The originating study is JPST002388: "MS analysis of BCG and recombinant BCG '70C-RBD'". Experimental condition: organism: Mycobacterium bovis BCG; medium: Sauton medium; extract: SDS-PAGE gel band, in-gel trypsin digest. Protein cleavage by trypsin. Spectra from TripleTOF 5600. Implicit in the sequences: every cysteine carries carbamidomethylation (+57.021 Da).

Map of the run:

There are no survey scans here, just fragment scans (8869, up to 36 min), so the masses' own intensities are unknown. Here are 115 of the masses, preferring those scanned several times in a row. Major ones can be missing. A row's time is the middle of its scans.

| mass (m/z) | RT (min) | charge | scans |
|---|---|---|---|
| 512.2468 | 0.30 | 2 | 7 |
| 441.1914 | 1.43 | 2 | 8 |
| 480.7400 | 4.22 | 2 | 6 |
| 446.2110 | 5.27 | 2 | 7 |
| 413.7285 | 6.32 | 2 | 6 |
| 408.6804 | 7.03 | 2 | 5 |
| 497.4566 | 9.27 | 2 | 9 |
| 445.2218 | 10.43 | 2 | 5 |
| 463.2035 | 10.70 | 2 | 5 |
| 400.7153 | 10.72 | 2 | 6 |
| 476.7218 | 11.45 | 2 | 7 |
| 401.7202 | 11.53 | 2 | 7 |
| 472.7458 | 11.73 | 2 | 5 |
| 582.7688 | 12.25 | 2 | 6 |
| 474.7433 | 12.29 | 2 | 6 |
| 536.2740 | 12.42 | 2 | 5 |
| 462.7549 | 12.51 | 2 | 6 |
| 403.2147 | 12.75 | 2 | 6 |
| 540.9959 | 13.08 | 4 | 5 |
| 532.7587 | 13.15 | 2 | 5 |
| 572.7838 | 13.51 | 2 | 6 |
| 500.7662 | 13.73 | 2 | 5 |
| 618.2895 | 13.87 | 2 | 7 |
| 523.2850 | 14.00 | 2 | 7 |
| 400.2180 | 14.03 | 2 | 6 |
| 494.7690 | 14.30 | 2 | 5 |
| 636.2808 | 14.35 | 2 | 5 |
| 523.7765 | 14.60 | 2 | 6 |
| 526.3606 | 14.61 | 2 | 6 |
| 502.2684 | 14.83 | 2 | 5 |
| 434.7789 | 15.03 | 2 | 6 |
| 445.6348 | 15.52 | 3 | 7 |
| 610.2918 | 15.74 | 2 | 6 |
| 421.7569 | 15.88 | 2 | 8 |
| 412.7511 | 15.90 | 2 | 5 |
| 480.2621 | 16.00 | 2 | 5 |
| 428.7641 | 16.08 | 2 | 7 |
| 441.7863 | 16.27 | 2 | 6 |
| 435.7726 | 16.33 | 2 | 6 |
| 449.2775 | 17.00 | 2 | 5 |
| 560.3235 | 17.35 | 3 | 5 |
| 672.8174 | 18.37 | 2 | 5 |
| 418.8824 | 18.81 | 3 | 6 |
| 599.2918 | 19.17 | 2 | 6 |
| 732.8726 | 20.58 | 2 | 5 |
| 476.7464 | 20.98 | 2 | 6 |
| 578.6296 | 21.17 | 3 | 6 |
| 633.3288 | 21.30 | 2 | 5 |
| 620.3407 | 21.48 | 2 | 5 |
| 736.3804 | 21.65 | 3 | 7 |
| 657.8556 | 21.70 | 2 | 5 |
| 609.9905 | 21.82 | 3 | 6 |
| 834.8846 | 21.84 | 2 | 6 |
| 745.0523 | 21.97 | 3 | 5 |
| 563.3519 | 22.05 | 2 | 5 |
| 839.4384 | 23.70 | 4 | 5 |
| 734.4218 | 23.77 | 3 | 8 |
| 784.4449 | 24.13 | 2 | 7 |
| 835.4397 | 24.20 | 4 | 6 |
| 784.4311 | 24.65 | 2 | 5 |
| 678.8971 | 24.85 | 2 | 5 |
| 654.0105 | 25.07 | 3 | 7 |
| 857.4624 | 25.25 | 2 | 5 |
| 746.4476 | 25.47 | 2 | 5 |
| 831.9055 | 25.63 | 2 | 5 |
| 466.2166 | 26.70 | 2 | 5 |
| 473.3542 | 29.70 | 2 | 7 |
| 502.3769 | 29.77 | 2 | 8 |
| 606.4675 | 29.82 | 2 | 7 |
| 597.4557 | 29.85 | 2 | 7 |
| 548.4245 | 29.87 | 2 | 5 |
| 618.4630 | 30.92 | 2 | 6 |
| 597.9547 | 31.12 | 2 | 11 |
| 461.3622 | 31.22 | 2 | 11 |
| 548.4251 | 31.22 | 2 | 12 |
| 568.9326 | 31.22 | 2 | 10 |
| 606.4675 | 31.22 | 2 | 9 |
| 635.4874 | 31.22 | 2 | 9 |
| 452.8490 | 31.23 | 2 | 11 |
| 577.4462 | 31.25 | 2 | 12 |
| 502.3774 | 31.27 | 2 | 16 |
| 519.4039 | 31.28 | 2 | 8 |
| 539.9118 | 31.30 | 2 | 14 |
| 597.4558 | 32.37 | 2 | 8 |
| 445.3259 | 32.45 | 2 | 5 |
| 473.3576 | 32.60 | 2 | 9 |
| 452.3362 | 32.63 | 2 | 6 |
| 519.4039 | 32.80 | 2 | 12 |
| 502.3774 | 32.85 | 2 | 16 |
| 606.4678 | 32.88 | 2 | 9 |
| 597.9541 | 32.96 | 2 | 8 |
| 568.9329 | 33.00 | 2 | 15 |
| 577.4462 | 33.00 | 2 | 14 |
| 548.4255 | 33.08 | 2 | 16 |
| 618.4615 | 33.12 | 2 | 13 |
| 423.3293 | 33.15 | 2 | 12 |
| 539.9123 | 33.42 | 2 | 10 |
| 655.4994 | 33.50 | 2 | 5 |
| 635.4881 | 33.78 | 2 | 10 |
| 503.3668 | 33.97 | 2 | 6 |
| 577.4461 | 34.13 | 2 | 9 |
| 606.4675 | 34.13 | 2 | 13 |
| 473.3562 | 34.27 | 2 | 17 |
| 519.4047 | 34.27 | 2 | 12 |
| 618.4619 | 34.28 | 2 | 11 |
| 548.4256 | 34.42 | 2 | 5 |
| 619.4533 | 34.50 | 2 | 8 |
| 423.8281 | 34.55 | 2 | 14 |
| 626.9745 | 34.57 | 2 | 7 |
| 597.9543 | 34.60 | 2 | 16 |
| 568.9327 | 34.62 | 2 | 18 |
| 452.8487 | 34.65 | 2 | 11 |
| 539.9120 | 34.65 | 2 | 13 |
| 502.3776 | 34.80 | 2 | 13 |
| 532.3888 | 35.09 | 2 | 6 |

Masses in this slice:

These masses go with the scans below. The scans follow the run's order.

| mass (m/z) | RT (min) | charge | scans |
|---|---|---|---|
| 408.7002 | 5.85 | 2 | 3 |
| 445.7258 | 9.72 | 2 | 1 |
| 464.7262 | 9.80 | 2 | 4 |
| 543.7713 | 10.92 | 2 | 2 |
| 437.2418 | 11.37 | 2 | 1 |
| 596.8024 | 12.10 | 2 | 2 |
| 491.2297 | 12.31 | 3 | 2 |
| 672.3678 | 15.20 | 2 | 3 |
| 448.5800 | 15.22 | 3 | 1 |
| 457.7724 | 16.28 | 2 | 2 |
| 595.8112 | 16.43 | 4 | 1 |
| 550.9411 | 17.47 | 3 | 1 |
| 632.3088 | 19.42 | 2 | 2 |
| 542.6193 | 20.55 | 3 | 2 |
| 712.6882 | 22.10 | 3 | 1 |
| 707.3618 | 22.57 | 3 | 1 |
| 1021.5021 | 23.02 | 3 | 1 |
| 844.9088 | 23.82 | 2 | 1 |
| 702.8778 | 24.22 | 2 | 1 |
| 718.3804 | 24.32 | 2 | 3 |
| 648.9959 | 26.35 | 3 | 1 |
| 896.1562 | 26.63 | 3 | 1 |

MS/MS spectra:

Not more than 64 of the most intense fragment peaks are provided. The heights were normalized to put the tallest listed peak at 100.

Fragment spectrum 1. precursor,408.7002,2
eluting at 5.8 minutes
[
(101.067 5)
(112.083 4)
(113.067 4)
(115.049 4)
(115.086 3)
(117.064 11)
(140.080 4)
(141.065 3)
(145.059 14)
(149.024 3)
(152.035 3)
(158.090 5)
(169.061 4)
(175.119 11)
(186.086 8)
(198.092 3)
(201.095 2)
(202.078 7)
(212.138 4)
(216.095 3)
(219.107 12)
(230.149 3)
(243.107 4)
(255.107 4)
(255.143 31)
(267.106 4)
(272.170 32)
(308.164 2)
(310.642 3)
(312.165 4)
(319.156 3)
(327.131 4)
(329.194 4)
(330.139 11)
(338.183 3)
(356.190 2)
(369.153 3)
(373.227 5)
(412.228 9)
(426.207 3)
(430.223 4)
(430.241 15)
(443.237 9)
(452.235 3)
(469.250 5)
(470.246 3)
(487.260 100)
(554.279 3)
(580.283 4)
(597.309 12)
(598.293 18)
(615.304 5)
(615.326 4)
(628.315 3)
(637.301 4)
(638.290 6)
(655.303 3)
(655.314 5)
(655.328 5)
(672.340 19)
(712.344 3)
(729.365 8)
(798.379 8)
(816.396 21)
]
Top candidate: SGGQGGTPR [firm, 99%]
Fragment matches: int. GG = 115.049 | a2 = 117.064 | b2 = 145.059 | y1-NH3 = 158.090 | y1 = 175.119 | int. GQ = 186.086 | int. GGQ = 243.107 | y2-NH3 = 255.143 | y2 = 272.170 | y6 2+ = 308.164 | b4 = 330.139 | y3-NH3 = 356.190 | b5-H2O = 369.153 | y3 = 373.227 | y4-H2O = 412.228 | y4 = 430.241 | y5-H2O = 469.250 | y5 = 487.260 | y6-H2O = 597.309 | y6-NH3 = 598.293 | y6 = 615.326 | y7-NH3 = 655.314 | y7 = 672.340 | y8-NH3 = 712.344 | y8 = 729.365 | p = 816.396

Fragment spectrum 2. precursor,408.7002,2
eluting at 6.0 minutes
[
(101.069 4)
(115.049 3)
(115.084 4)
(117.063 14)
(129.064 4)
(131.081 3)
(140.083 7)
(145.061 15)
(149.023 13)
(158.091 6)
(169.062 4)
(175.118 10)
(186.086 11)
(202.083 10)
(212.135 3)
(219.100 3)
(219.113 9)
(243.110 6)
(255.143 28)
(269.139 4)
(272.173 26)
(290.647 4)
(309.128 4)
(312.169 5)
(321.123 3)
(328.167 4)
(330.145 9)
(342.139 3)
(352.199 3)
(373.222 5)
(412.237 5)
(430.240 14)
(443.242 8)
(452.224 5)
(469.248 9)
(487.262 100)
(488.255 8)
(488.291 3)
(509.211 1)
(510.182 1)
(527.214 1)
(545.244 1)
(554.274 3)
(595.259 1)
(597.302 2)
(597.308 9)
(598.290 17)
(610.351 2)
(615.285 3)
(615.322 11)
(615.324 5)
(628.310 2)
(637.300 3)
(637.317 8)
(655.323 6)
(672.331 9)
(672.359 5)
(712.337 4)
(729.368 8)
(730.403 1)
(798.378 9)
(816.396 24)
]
The same precursor as scan 1 and at about the same time. Recurring here: that scan's y1, y2, y3, y4, y5, y6, y7 and y8.
Top candidate: SGGQGGTPR [firm, 99%]
Fragment matches: b2 = 145.061 | y1-NH3 = 158.091 | y1 = 175.118 | int. GQ = 186.086 | b3 = 202.083 | int. GGQ = 243.110 | y2-NH3 = 255.143 | y2 = 272.173 | y7-NH3 2+ = 328.167 | b4 = 330.145 | y3 = 373.222 | y4-H2O = 412.237 | y4 = 430.240 | y5-H2O = 469.248 | y5 = 487.262 | b7-H2O = 527.214 | y6-H2O = 597.308 | y6-NH3 = 598.290 | y6 = 615.322 | y7-NH3 = 655.323 | y7 = 672.331 | y8-NH3 = 712.337 | y8 = 729.368 | p = 816.396

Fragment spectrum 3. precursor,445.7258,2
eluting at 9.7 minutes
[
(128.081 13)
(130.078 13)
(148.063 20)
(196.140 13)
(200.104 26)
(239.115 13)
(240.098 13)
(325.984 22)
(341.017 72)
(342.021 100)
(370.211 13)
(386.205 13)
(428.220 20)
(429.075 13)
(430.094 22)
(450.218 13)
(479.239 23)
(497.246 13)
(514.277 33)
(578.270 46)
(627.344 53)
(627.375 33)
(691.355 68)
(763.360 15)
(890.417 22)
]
Top candidate: AQLQQM[+15.9949]R [tentative, 50%]
Fragment matches: b2 = 200.104 | int. QLQ = 370.211 | y3 = 450.218 | y4-CH4SO = 514.277 | y4 = 578.270 | y5 = 691.355

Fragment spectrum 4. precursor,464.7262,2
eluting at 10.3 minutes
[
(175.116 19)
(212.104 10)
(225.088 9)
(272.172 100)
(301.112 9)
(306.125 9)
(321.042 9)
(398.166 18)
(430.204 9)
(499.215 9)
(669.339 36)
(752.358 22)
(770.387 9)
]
Top candidate: ASTPNADPR [firm, 99%]
Fragment matches: y1 = 175.116 | int. PN = 212.104 | y2 = 272.172 | int. NAD = 301.112 | int. PNAD = 398.166 | y6 = 669.339 | y7-H2O = 752.358 | y7 = 770.387

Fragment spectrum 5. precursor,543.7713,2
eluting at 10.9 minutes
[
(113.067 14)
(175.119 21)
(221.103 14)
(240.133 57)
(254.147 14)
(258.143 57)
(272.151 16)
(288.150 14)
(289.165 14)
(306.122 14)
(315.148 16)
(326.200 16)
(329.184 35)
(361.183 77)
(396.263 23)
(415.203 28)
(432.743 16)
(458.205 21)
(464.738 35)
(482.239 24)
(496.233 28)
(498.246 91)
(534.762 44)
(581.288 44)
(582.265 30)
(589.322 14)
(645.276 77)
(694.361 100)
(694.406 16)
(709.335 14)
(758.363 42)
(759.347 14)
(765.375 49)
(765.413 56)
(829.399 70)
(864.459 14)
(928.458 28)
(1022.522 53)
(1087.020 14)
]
Top candidate: GTVALM[+15.9949]HGER [firm, 99%]
Fragment matches: y1 = 175.119 | b3-H2O = 240.133 | b3 = 258.143 | b4 = 329.184 | y3 = 361.183 | y7 2+ = 415.203 | y8 2+ = 464.738 | y4 = 498.246 | p-H2O 2+ = 534.762 | y5 = 645.276 | y6-CH4SO = 694.361 | y6 = 758.363 | b8-H2O = 765.375 | y7 = 829.399 | y8 = 928.458

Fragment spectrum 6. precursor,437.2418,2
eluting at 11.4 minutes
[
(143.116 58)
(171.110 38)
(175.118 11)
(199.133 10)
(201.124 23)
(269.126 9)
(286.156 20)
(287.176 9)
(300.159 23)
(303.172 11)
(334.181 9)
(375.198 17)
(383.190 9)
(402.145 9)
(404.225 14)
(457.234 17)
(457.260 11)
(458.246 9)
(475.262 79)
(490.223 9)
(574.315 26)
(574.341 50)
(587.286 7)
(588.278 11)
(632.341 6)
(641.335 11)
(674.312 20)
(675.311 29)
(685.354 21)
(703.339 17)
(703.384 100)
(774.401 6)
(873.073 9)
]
Top candidate: AVEVATQR [firm, 99%]
Fragment matches: a2 = 143.116 | b2 = 171.110 | y1 = 175.118 | y2-NH3 = 286.156 | b3 = 300.159 | y2 = 303.172 | y3 = 404.225 | y4-H2O = 457.260 | y4 = 475.262 | y5 = 574.341 | y6-H2O = 685.354 | y6 = 703.384

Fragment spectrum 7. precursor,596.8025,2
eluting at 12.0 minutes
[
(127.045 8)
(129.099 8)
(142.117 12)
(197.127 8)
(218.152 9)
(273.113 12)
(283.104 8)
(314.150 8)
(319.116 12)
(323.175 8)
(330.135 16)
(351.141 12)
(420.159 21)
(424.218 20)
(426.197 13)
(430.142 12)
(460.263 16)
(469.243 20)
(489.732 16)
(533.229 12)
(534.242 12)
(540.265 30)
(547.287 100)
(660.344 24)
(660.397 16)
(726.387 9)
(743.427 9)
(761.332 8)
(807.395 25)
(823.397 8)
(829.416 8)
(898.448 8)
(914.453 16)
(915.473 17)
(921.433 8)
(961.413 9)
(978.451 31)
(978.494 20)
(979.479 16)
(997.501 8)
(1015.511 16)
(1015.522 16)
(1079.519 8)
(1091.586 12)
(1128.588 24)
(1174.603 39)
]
Top candidate: LTGNM[+15.9949]ISNQAK [firm, 99%]
Fragment matches: y1-H2O = 129.099 | b2-H2O = 197.127 | y2 = 218.152 | int. SNQ = 330.135 | y9 2+ = 489.732 | b5 = 533.229 | y10 2+ = 540.265 | y5 = 547.287 | y7 = 807.395 | y8 = 921.433 | y9-NH3 = 961.413 | y9 = 978.451 | y10-CH4SO = 1015.511 | y10 = 1079.519

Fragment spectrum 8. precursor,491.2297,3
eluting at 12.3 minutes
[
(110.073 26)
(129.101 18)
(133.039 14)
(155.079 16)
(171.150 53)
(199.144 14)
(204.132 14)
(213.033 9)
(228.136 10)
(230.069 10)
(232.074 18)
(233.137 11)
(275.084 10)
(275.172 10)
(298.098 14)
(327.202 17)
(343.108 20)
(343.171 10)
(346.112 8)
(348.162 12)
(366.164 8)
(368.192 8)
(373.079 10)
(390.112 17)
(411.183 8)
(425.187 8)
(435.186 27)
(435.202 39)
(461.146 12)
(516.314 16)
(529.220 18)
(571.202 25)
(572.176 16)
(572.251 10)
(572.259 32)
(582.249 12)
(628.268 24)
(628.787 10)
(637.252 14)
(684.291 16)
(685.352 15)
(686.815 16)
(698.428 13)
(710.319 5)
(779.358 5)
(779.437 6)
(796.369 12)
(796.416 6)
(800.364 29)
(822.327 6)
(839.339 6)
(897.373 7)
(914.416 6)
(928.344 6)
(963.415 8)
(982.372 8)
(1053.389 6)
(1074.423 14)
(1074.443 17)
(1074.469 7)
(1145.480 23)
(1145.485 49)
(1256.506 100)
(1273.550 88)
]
Top candidate: VVQACNDLHCAGK [firm, 99%]
Fragment matches: imm(H) = 110.073 | y1-H2O = 129.101 | a2 = 171.150 | b2 = 199.144 | y2 = 204.132 | int. VQ = 228.136 | int. AC = 232.074 | y3 = 275.172 | int. HC = 298.098 | b3 = 327.202 | y6 2+ = 343.171 | int. LHC = 411.183 | y11 3+ = 425.187 | y4 = 435.202 | int. ACND = 461.146 | y9-NH3 2+ = 529.220 | y5 = 572.259 | y11-H2O 2+ = 628.268 | y6 = 685.352 | y12 2+ = 686.815 | y7 = 800.364 | y8-NH3 = 897.373 | y8 = 914.416 | y9 = 1074.443 | y10 = 1145.485 | y11-NH3 = 1256.506 | y11 = 1273.550

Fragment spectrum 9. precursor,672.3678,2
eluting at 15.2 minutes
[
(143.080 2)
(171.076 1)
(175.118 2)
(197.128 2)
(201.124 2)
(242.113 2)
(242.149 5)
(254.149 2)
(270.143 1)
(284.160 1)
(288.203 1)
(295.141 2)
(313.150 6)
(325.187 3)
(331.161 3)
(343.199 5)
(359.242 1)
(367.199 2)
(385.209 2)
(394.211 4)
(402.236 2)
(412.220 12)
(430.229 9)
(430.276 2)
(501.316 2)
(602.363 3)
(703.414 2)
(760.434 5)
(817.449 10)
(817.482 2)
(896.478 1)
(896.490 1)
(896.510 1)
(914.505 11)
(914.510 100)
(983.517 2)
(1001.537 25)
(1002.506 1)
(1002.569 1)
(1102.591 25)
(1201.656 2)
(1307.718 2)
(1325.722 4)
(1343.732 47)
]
Top candidate: AAVTSPGGTTAAALR [firm, 99%]
Fragment matches: b2 = 143.080 | y1 = 175.118 | int. VT = 201.124 | int. SPG = 242.113 | b3 = 242.149 | y2 = 288.203 | int. PGGT = 313.150 | b4-H2O = 325.187 | int. GTTA = 331.161 | b4 = 343.199 | y3 = 359.242 | int. VTSP = 385.209 | a5 = 402.236 | b5-H2O = 412.220 | b5 = 430.229 | y4 = 430.276 | y5 = 501.316 | y6 = 602.363 | y7 = 703.414 | y8 = 760.434 | y9 = 817.449 | y10-H2O = 896.490 | y10 = 914.505 | y11-H2O = 983.517 | y11 = 1001.537 | y12 = 1102.591 | y13 = 1201.656 | p = 1343.732

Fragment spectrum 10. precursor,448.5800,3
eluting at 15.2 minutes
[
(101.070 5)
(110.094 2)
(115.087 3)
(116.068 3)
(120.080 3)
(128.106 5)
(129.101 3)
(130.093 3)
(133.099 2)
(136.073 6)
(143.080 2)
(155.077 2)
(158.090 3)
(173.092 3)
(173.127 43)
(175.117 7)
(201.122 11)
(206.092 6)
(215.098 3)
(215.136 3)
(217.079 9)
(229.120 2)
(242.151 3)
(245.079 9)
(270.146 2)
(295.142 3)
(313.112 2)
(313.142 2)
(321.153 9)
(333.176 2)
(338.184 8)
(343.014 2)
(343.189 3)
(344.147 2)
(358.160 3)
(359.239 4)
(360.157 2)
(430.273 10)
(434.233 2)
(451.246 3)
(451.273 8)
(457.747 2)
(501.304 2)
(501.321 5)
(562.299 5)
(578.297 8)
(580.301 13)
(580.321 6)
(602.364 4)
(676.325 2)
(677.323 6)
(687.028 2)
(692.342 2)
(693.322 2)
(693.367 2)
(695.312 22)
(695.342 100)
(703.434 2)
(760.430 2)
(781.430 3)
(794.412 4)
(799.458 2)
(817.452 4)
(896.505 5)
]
Same neutral mass as scan 9, at another charge and at about the same time. Shared peaks include scan 9's b3, y1, y3, y4, y5, y6, y8 and y9.
Top candidate: AAVTSPGGTTAAALR [good, 90%]
Fragment matches: a2 = 115.087 | b2 = 143.080 | y1-NH3 = 158.090 | y1 = 175.117 | b3 = 242.151 | y3 = 359.239 | y4 = 430.273 | y5 = 501.321 | y6 = 602.364 | y8 = 760.430 | y9 = 817.452 | y10-H2O = 896.505

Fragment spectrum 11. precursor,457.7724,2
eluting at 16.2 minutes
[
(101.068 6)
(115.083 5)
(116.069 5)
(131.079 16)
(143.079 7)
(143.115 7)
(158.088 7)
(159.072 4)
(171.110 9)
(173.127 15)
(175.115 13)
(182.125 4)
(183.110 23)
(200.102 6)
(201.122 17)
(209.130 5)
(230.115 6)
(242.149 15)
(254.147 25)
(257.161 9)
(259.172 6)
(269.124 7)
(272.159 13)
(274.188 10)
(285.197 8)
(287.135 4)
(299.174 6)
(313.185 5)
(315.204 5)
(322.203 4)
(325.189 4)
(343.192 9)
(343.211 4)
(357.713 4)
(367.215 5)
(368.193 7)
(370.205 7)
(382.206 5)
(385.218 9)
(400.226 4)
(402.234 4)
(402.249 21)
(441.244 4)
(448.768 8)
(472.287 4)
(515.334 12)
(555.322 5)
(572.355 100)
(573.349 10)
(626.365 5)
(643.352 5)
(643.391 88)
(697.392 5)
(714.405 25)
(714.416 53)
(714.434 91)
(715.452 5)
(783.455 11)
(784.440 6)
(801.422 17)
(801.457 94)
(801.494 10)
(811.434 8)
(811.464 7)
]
Top candidate: LSAAGLQVR [firm, 99%]
Fragment matches: a2 = 173.127 | b2-H2O = 183.110 | int. AAG = 200.102 | b2 = 201.122 | int. SAA = 230.115 | int. LQ = 242.149 | b3-H2O = 254.147 | y2-NH3 = 257.161 | b3 = 272.159 | y2 = 274.188 | int. SAAG = 287.135 | int. GLQ = 299.174 | a4 = 315.204 | y6 2+ = 322.203 | b4-H2O = 325.189 | b4 = 343.192 | y7 2+ = 357.713 | b5-H2O = 382.206 | y3-NH3 = 385.218 | b5 = 400.226 | y3 = 402.249 | p-H2O 2+ = 448.768 | y4 = 515.334 | y5-NH3 = 555.322 | y5 = 572.355 | y6-NH3 = 626.365 | y6 = 643.391 | y7-NH3 = 697.392 | y7 = 714.434 | y8-H2O = 783.455 | y8-NH3 = 784.440 | y8 = 801.457

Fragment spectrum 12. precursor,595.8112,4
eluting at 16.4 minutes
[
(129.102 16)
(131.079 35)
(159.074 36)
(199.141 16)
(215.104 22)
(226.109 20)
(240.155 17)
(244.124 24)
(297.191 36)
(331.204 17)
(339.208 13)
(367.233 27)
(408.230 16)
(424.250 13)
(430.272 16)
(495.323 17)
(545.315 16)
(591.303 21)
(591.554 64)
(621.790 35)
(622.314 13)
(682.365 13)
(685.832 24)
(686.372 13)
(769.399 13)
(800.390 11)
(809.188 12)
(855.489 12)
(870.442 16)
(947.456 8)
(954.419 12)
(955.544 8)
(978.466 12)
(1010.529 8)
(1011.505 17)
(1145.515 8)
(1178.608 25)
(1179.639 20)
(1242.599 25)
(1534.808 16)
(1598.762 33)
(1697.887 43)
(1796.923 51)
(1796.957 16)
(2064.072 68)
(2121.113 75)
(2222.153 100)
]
Top candidate: SATGPGIVVIDKPAGM[+15.9949]TSHDVVGR [firm, 99%]
Fragment matches: a2 = 131.079 | b2 = 159.074 | int. VV = 199.141 | int. DV = 215.104 | int. KPA = 297.191 | y3 = 331.204 | int. PGIV = 367.233 | y4 = 430.272 | y5 = 545.315 | p-H2O 4+ = 591.303 | p-NH3 4+ = 591.554 | y12 2+ = 621.790 | y6 = 682.365 | y7 = 769.399 | y8 = 870.442 | y11 = 1145.515 | y12 = 1242.599 | y16 = 1697.887 | y17 = 1796.923 | y20 = 2064.072 | y21 = 2121.113 | y22 = 2222.153

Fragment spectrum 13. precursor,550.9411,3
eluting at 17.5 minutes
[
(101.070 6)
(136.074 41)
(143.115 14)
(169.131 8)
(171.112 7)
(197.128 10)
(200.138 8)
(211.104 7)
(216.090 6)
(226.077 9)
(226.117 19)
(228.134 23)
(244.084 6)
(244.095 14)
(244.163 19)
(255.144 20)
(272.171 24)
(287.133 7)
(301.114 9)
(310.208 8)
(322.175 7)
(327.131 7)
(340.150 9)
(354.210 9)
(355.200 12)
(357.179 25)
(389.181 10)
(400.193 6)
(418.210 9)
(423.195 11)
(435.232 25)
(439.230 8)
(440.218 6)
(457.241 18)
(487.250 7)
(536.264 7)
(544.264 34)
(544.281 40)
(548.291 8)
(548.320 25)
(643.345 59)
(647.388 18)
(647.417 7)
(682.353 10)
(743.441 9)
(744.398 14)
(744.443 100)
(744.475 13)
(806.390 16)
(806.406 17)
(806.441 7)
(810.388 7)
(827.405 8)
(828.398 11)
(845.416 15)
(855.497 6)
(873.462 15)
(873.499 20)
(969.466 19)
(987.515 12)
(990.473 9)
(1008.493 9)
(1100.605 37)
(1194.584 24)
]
Top candidate: GLTNAPQYYVGDQPK [firm, 99%]
Fragment matches: imm(Q) = 101.070 | imm(Y) = 136.074 | a2 = 143.115 | b2 = 171.112 | y2 = 244.163 | int. TNA = 287.133 | int. GDQ = 301.114 | y6 2+ = 322.175 | y3-NH3 = 355.200 | int. PQY = 389.181 | b5-H2O = 439.230 | b5-NH3 = 440.218 | b5 = 457.241 | y4 = 487.250 | y5 = 544.281 | y6 = 643.345 | b7 = 682.353 | y7 = 806.406 | b8-H2O = 827.405 | b8-NH3 = 828.398 | b8 = 845.416 | y8 = 969.466 | b9-H2O = 990.473 | b9 = 1008.493 | y10 = 1194.584

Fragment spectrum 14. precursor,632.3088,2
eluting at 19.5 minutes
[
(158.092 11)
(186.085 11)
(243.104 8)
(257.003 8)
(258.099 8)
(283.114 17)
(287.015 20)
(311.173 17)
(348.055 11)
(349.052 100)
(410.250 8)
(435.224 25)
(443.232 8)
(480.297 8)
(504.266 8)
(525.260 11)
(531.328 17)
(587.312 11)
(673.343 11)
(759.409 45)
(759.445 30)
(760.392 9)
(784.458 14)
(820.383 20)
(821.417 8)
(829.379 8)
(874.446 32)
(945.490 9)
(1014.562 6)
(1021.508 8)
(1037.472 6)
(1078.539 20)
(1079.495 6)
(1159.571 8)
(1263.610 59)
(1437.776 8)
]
Top candidate: NAGFDPARPTAF [good, 85%]
Fragment matches: a2 = 158.092 | b2 = 186.085 | b3 = 243.104 | y4 = 435.224 | y7 = 759.409 | b8 = 829.379 | y8 = 874.446 | y9 = 1021.508 | y10 = 1078.539 | p = 1263.610

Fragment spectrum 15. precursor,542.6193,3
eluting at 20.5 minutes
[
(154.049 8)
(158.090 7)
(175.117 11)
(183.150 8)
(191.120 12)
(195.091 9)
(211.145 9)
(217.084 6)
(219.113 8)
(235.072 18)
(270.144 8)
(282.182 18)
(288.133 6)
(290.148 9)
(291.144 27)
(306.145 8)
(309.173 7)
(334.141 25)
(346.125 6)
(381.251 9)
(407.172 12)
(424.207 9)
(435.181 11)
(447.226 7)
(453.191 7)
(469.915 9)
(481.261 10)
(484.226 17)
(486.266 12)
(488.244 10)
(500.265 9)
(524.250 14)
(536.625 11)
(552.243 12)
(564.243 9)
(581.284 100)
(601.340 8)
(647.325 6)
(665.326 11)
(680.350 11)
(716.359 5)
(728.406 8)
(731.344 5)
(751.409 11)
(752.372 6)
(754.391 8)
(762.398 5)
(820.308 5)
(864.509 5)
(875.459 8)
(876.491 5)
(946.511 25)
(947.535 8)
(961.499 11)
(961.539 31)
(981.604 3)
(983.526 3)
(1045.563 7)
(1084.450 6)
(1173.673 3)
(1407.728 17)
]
Top candidate: AFSM[+15.9949]VLPLAVPGHDR [firm, 99%]
Fragment matches: y1-NH3 = 158.090 | y1 = 175.117 | int. LP-CO = 183.150 | a2 = 191.120 | int. LP = 211.145 | b2 = 219.113 | int. SM[+15.9949] = 235.072 | int. PLA = 282.182 | b3-H2O = 288.133 | y2 = 290.148 | y5 2+ = 291.144 | b3 = 306.145 | int. SM[+15.9949]V = 334.141 | int. PLAV = 381.251 | int. SM[+15.9949]VL = 447.226 | y13 3+ = 469.915 | y9 2+ = 481.261 | y4 = 484.226 | a5 = 524.250 | p-H2O 3+ = 536.625 | b5 = 552.243 | y5-NH3 = 564.243 | y5 = 581.284 | b6-H2O = 647.325 | b6 = 665.326 | y6 = 680.350 | b7 = 762.398 | b8 = 875.459 | b9 = 946.511 | y9 = 961.539 | b10 = 1045.563 | y11 = 1173.673 | y13 = 1407.728

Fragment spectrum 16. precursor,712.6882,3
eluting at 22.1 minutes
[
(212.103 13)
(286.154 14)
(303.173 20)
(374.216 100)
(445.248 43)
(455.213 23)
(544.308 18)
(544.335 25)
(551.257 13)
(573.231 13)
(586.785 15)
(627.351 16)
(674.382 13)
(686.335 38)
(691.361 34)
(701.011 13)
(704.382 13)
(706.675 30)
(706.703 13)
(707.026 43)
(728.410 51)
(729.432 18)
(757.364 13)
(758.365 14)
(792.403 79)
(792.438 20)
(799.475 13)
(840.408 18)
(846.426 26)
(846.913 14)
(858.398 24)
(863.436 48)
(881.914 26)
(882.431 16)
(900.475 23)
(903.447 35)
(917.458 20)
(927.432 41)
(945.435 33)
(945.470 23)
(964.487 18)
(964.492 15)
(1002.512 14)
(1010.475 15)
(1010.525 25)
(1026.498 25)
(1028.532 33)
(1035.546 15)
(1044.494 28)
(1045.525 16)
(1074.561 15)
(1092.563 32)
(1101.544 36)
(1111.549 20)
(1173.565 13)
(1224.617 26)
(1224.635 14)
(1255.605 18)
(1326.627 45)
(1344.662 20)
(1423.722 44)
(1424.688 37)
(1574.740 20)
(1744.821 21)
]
Top candidate: DRWDLATSVGATATM[+15.9949]VAAQR [firm, 99%]
Fragment matches: y2-NH3 = 286.154 | y2 = 303.173 | y3 = 374.216 | y4 = 445.248 | b4 = 573.231 | b11 2+ = 586.785 | b5 = 686.335 | y6 = 691.361 | p-H2O 3+ = 706.675 | p-NH3 3+ = 707.026 | b6 = 757.364 | y7 = 792.403 | b7-H2O = 840.408 | y8-NH3 = 846.426 | b7 = 858.398 | y8 = 863.436 | b17 2+ = 881.914 | b18 2+ = 917.458 | b8-H2O = 927.432 | b8 = 945.435 | y9 = 964.487 | y19-NH3 2+ = 1002.512 | b9-H2O = 1026.498 | b9 = 1044.494 | y11 = 1092.563 | b10 = 1101.544 | b12-H2O = 1255.605 | b13-H2O = 1326.627 | b13 = 1344.662 | b15-H2O = 1574.740 | b17-H2O = 1744.821

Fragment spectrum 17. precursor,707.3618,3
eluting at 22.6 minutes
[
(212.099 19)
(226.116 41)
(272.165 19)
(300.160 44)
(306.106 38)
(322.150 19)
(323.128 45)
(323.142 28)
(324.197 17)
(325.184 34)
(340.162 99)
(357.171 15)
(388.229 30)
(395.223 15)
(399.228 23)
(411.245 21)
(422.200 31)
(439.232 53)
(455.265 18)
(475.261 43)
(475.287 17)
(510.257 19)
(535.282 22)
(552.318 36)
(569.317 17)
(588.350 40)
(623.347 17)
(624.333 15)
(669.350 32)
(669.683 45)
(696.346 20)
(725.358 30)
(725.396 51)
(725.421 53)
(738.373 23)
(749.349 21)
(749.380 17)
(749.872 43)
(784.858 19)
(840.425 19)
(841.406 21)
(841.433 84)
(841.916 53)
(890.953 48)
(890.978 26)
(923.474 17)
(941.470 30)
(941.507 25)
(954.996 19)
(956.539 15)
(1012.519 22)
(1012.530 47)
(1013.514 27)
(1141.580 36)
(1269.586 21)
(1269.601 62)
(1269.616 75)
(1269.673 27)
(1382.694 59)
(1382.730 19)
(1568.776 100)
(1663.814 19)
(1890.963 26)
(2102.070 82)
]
Top candidate: NPQVLADIGAEATDHLSAAAR [firm, 99%]
Fragment matches: b2 = 212.099 | b3-H2O = 322.150 | int. PQV = 325.184 | b3 = 340.162 | y4 = 388.229 | b4-NH3 = 422.200 | b4 = 439.232 | y5 = 475.261 | b5-NH3 = 535.282 | b5 = 552.318 | y6 = 588.350 | b6 = 623.347 | int. PQVLAD = 624.333 | y20 3+ = 669.350 | y20 3+ M+1 = 669.683 | y7 = 725.396 | b7 = 738.373 | y15 2+ = 749.380 | y8 = 840.425 | y17 2+ = 841.433 | y18 2+ = 890.953 | y9-H2O = 923.474 | y9 = 941.470 | y19 2+ = 954.996 | y10 = 1012.519 | y10 M+1 = 1013.514 | y11 = 1141.580 | y13 = 1269.616 | y14 = 1382.694 | y16 = 1568.776 | y17-H2O = 1663.814 | y19-H2O = 1890.963

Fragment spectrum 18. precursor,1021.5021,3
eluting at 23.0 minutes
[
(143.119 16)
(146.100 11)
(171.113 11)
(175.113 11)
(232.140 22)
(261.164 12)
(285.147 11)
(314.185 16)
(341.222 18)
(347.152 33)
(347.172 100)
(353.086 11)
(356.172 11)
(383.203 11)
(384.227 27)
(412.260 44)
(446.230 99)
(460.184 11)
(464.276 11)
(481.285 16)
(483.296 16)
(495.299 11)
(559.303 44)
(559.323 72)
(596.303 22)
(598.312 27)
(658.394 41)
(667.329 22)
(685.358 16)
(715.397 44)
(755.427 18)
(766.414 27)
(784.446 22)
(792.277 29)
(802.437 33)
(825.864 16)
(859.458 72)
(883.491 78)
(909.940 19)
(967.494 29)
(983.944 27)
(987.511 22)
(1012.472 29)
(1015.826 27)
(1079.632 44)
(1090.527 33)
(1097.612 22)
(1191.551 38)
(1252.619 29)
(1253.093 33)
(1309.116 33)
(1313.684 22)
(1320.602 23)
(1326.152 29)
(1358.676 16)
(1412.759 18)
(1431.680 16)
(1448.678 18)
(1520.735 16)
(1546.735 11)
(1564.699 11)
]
Top candidate: VAAAVADSVVTIESVSDQEGM[+15.9949]QGSGVIVDGR [firm, 99%]
Fragment matches: a2 = 143.119 | b2 = 171.113 | y2 = 232.140 | y3 = 347.172 | b5 = 412.260 | y4 = 446.230 | b6 = 483.296 | y5 = 559.323 | y12 2+ = 596.303 | b7 = 598.312 | y6 = 658.394 | b8-H2O = 667.329 | b8 = 685.358 | y7 = 715.397 | b9-H2O = 766.414 | y8-H2O = 784.446 | y8 = 802.437 | y16 2+ = 825.864 | y9 = 859.458 | b10 = 883.491 | y10 = 987.511 | p-NH3 3+ = 1015.826 | y21 2+ = 1090.527 | b12 = 1097.612 | b14 = 1313.684 | y13 = 1320.602 | y26 2+ = 1326.152 | b15 = 1412.759 | y14-NH3 = 1431.680 | y14 = 1448.678

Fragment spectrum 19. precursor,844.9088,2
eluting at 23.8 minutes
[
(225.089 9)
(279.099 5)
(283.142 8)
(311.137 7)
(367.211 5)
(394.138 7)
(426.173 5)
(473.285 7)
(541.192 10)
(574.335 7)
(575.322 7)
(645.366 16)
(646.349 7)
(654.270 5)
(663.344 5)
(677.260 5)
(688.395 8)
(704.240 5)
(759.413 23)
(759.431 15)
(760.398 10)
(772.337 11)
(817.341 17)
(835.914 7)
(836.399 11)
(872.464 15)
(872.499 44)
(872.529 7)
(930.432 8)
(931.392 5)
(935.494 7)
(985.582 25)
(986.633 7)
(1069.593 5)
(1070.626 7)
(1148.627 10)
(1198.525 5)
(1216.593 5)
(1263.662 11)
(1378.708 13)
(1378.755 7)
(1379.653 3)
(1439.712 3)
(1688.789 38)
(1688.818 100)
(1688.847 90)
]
Top candidate: YFDDYLLNATAGGIR [good, 90%]
Fragment matches: a2 = 283.142 | b2 = 311.137 | b3 = 426.173 | y5 = 473.285 | b4 = 541.192 | y6 = 574.335 | y7 = 645.366 | y8 = 759.413 | b6 = 817.341 | p-H2O 2+ = 835.914 | p-NH3 2+ = 836.399 | y9 = 872.499 | b7 = 930.432 | y10 = 985.582 | y11 = 1148.627 | b10-H2O = 1198.525 | y12 = 1263.662 | y13 = 1378.708

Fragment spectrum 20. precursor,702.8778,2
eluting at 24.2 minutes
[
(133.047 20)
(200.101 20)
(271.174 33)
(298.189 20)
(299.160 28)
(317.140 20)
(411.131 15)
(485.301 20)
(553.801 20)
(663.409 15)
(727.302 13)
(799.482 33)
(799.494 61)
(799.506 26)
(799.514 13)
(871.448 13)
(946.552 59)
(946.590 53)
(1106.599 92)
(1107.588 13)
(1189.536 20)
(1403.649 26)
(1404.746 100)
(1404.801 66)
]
Top candidate: AAGVCFPDLLLTK [good, 90%]
Fragment matches: b3 = 200.101 | y9 2+ = 553.801 | y7 = 799.494 | y8 = 946.552 | y9 = 1106.599

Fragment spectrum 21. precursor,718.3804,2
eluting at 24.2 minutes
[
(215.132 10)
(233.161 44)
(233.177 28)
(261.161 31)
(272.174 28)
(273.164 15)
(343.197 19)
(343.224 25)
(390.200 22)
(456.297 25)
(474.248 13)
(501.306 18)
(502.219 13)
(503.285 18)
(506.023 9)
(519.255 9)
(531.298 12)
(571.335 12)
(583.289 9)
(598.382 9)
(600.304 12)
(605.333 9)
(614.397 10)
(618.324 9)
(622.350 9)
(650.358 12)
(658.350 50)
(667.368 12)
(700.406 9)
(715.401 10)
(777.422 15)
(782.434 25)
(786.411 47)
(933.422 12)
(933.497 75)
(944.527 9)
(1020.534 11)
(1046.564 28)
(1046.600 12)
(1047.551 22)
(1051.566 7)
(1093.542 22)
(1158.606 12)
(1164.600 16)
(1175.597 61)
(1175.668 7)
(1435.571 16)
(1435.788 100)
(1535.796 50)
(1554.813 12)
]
Top candidate: FLELFQSDLAPR [firm, 99%]
Fragment matches: a2 = 233.161 | b2 = 261.161 | y2 = 272.174 | b3 = 390.200 | y4 = 456.297 | b4 = 503.285 | b5 = 650.358 | y6 = 658.350 | y7 = 786.411 | y8 = 933.497 | y9 = 1046.564 | b9 = 1093.542 | b10 = 1164.600 | y10 = 1175.597

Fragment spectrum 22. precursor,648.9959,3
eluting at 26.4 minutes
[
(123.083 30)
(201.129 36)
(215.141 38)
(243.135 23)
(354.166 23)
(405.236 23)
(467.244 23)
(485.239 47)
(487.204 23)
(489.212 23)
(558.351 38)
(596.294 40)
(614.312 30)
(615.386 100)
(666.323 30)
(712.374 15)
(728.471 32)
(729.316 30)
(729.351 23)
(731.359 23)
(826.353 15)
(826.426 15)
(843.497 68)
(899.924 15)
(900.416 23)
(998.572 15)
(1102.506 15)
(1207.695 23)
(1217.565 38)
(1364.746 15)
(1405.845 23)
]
Top candidate: EIELEDPFEDLGAQLVK [good, 90%]
Fragment matches: a2 = 215.141 | b2 = 243.135 | b3-H2O = 354.166 | b4-H2O = 467.244 | int. ELED = 487.204 | y5 = 558.351 | b5-H2O = 596.294 | b5 = 614.312 | y6 = 615.386 | y7 = 728.471 | y8 = 843.497 | b9 = 1102.506

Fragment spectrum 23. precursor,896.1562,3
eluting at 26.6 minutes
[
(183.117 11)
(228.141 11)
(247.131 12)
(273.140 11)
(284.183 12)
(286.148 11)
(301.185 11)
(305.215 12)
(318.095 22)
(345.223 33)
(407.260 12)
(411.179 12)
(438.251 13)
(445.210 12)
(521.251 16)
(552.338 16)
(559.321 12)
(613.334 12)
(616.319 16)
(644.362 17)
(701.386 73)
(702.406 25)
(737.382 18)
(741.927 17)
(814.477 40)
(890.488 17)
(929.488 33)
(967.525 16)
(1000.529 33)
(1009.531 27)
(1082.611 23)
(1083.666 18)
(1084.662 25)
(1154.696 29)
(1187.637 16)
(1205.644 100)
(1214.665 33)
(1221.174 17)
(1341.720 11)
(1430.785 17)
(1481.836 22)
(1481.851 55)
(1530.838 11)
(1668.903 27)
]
Top candidate: NIPCPVNTLPVPGLTIADLGELGVAR [good, 90%]
Fragment matches: y3 = 345.223 | int. LPVP = 407.260 | y6 = 644.362 | y7 = 701.386 | y8 = 814.477 | p-NH3 3+ = 890.488 | y9 = 929.488 | y10 = 1000.529 | b9 = 1009.531 | b11-H2O = 1187.637 | b11 = 1205.644 | y12 = 1214.665 | y24-H2O 2+ = 1221.174 | b13-H2O = 1341.720 | y15 = 1481.836 | b16-H2O = 1668.903

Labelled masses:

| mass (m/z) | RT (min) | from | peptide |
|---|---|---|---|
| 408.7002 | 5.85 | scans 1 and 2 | SGGQGGTPR |
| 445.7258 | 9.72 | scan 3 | AQLQQM[+15.9949]R (only a guess) |
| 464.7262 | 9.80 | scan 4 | ASTPNADPR |
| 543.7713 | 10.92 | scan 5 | GTVALM[+15.9949]HGER |
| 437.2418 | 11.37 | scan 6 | AVEVATQR |
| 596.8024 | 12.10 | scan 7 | LTGNM[+15.9949]ISNQAK |
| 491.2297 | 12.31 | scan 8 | VVQACNDLHCAGK |
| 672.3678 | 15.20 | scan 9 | AAVTSPGGTTAAALR |
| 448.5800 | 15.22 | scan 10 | AAVTSPGGTTAAALR |
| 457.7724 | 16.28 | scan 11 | LSAAGLQVR |
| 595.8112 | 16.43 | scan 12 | SATGPGIVVIDKPAGM[+15.9949]TSHDVVGR |
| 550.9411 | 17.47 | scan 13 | GLTNAPQYYVGDQPK |
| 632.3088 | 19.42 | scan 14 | NAGFDPARPTAF |
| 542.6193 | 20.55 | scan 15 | AFSM[+15.9949]VLPLAVPGHDR |
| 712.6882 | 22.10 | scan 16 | DRWDLATSVGATATM[+15.9949]VAAQR |
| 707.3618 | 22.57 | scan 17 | NPQVLADIGAEATDHLSAAAR |
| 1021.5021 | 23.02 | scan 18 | VAAAVADSVVTIESVSDQEGM[+15.9949]QGSGVIVDGR |
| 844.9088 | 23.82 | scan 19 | YFDDYLLNATAGGIR |
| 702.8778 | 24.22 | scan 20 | AAGVCFPDLLLTK |
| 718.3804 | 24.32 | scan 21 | FLELFQSDLAPR |
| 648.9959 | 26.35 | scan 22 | EIELEDPFEDLGAQLVK |
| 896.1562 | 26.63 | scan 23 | NIPCPVNTLPVPGLTIADLGELGVAR |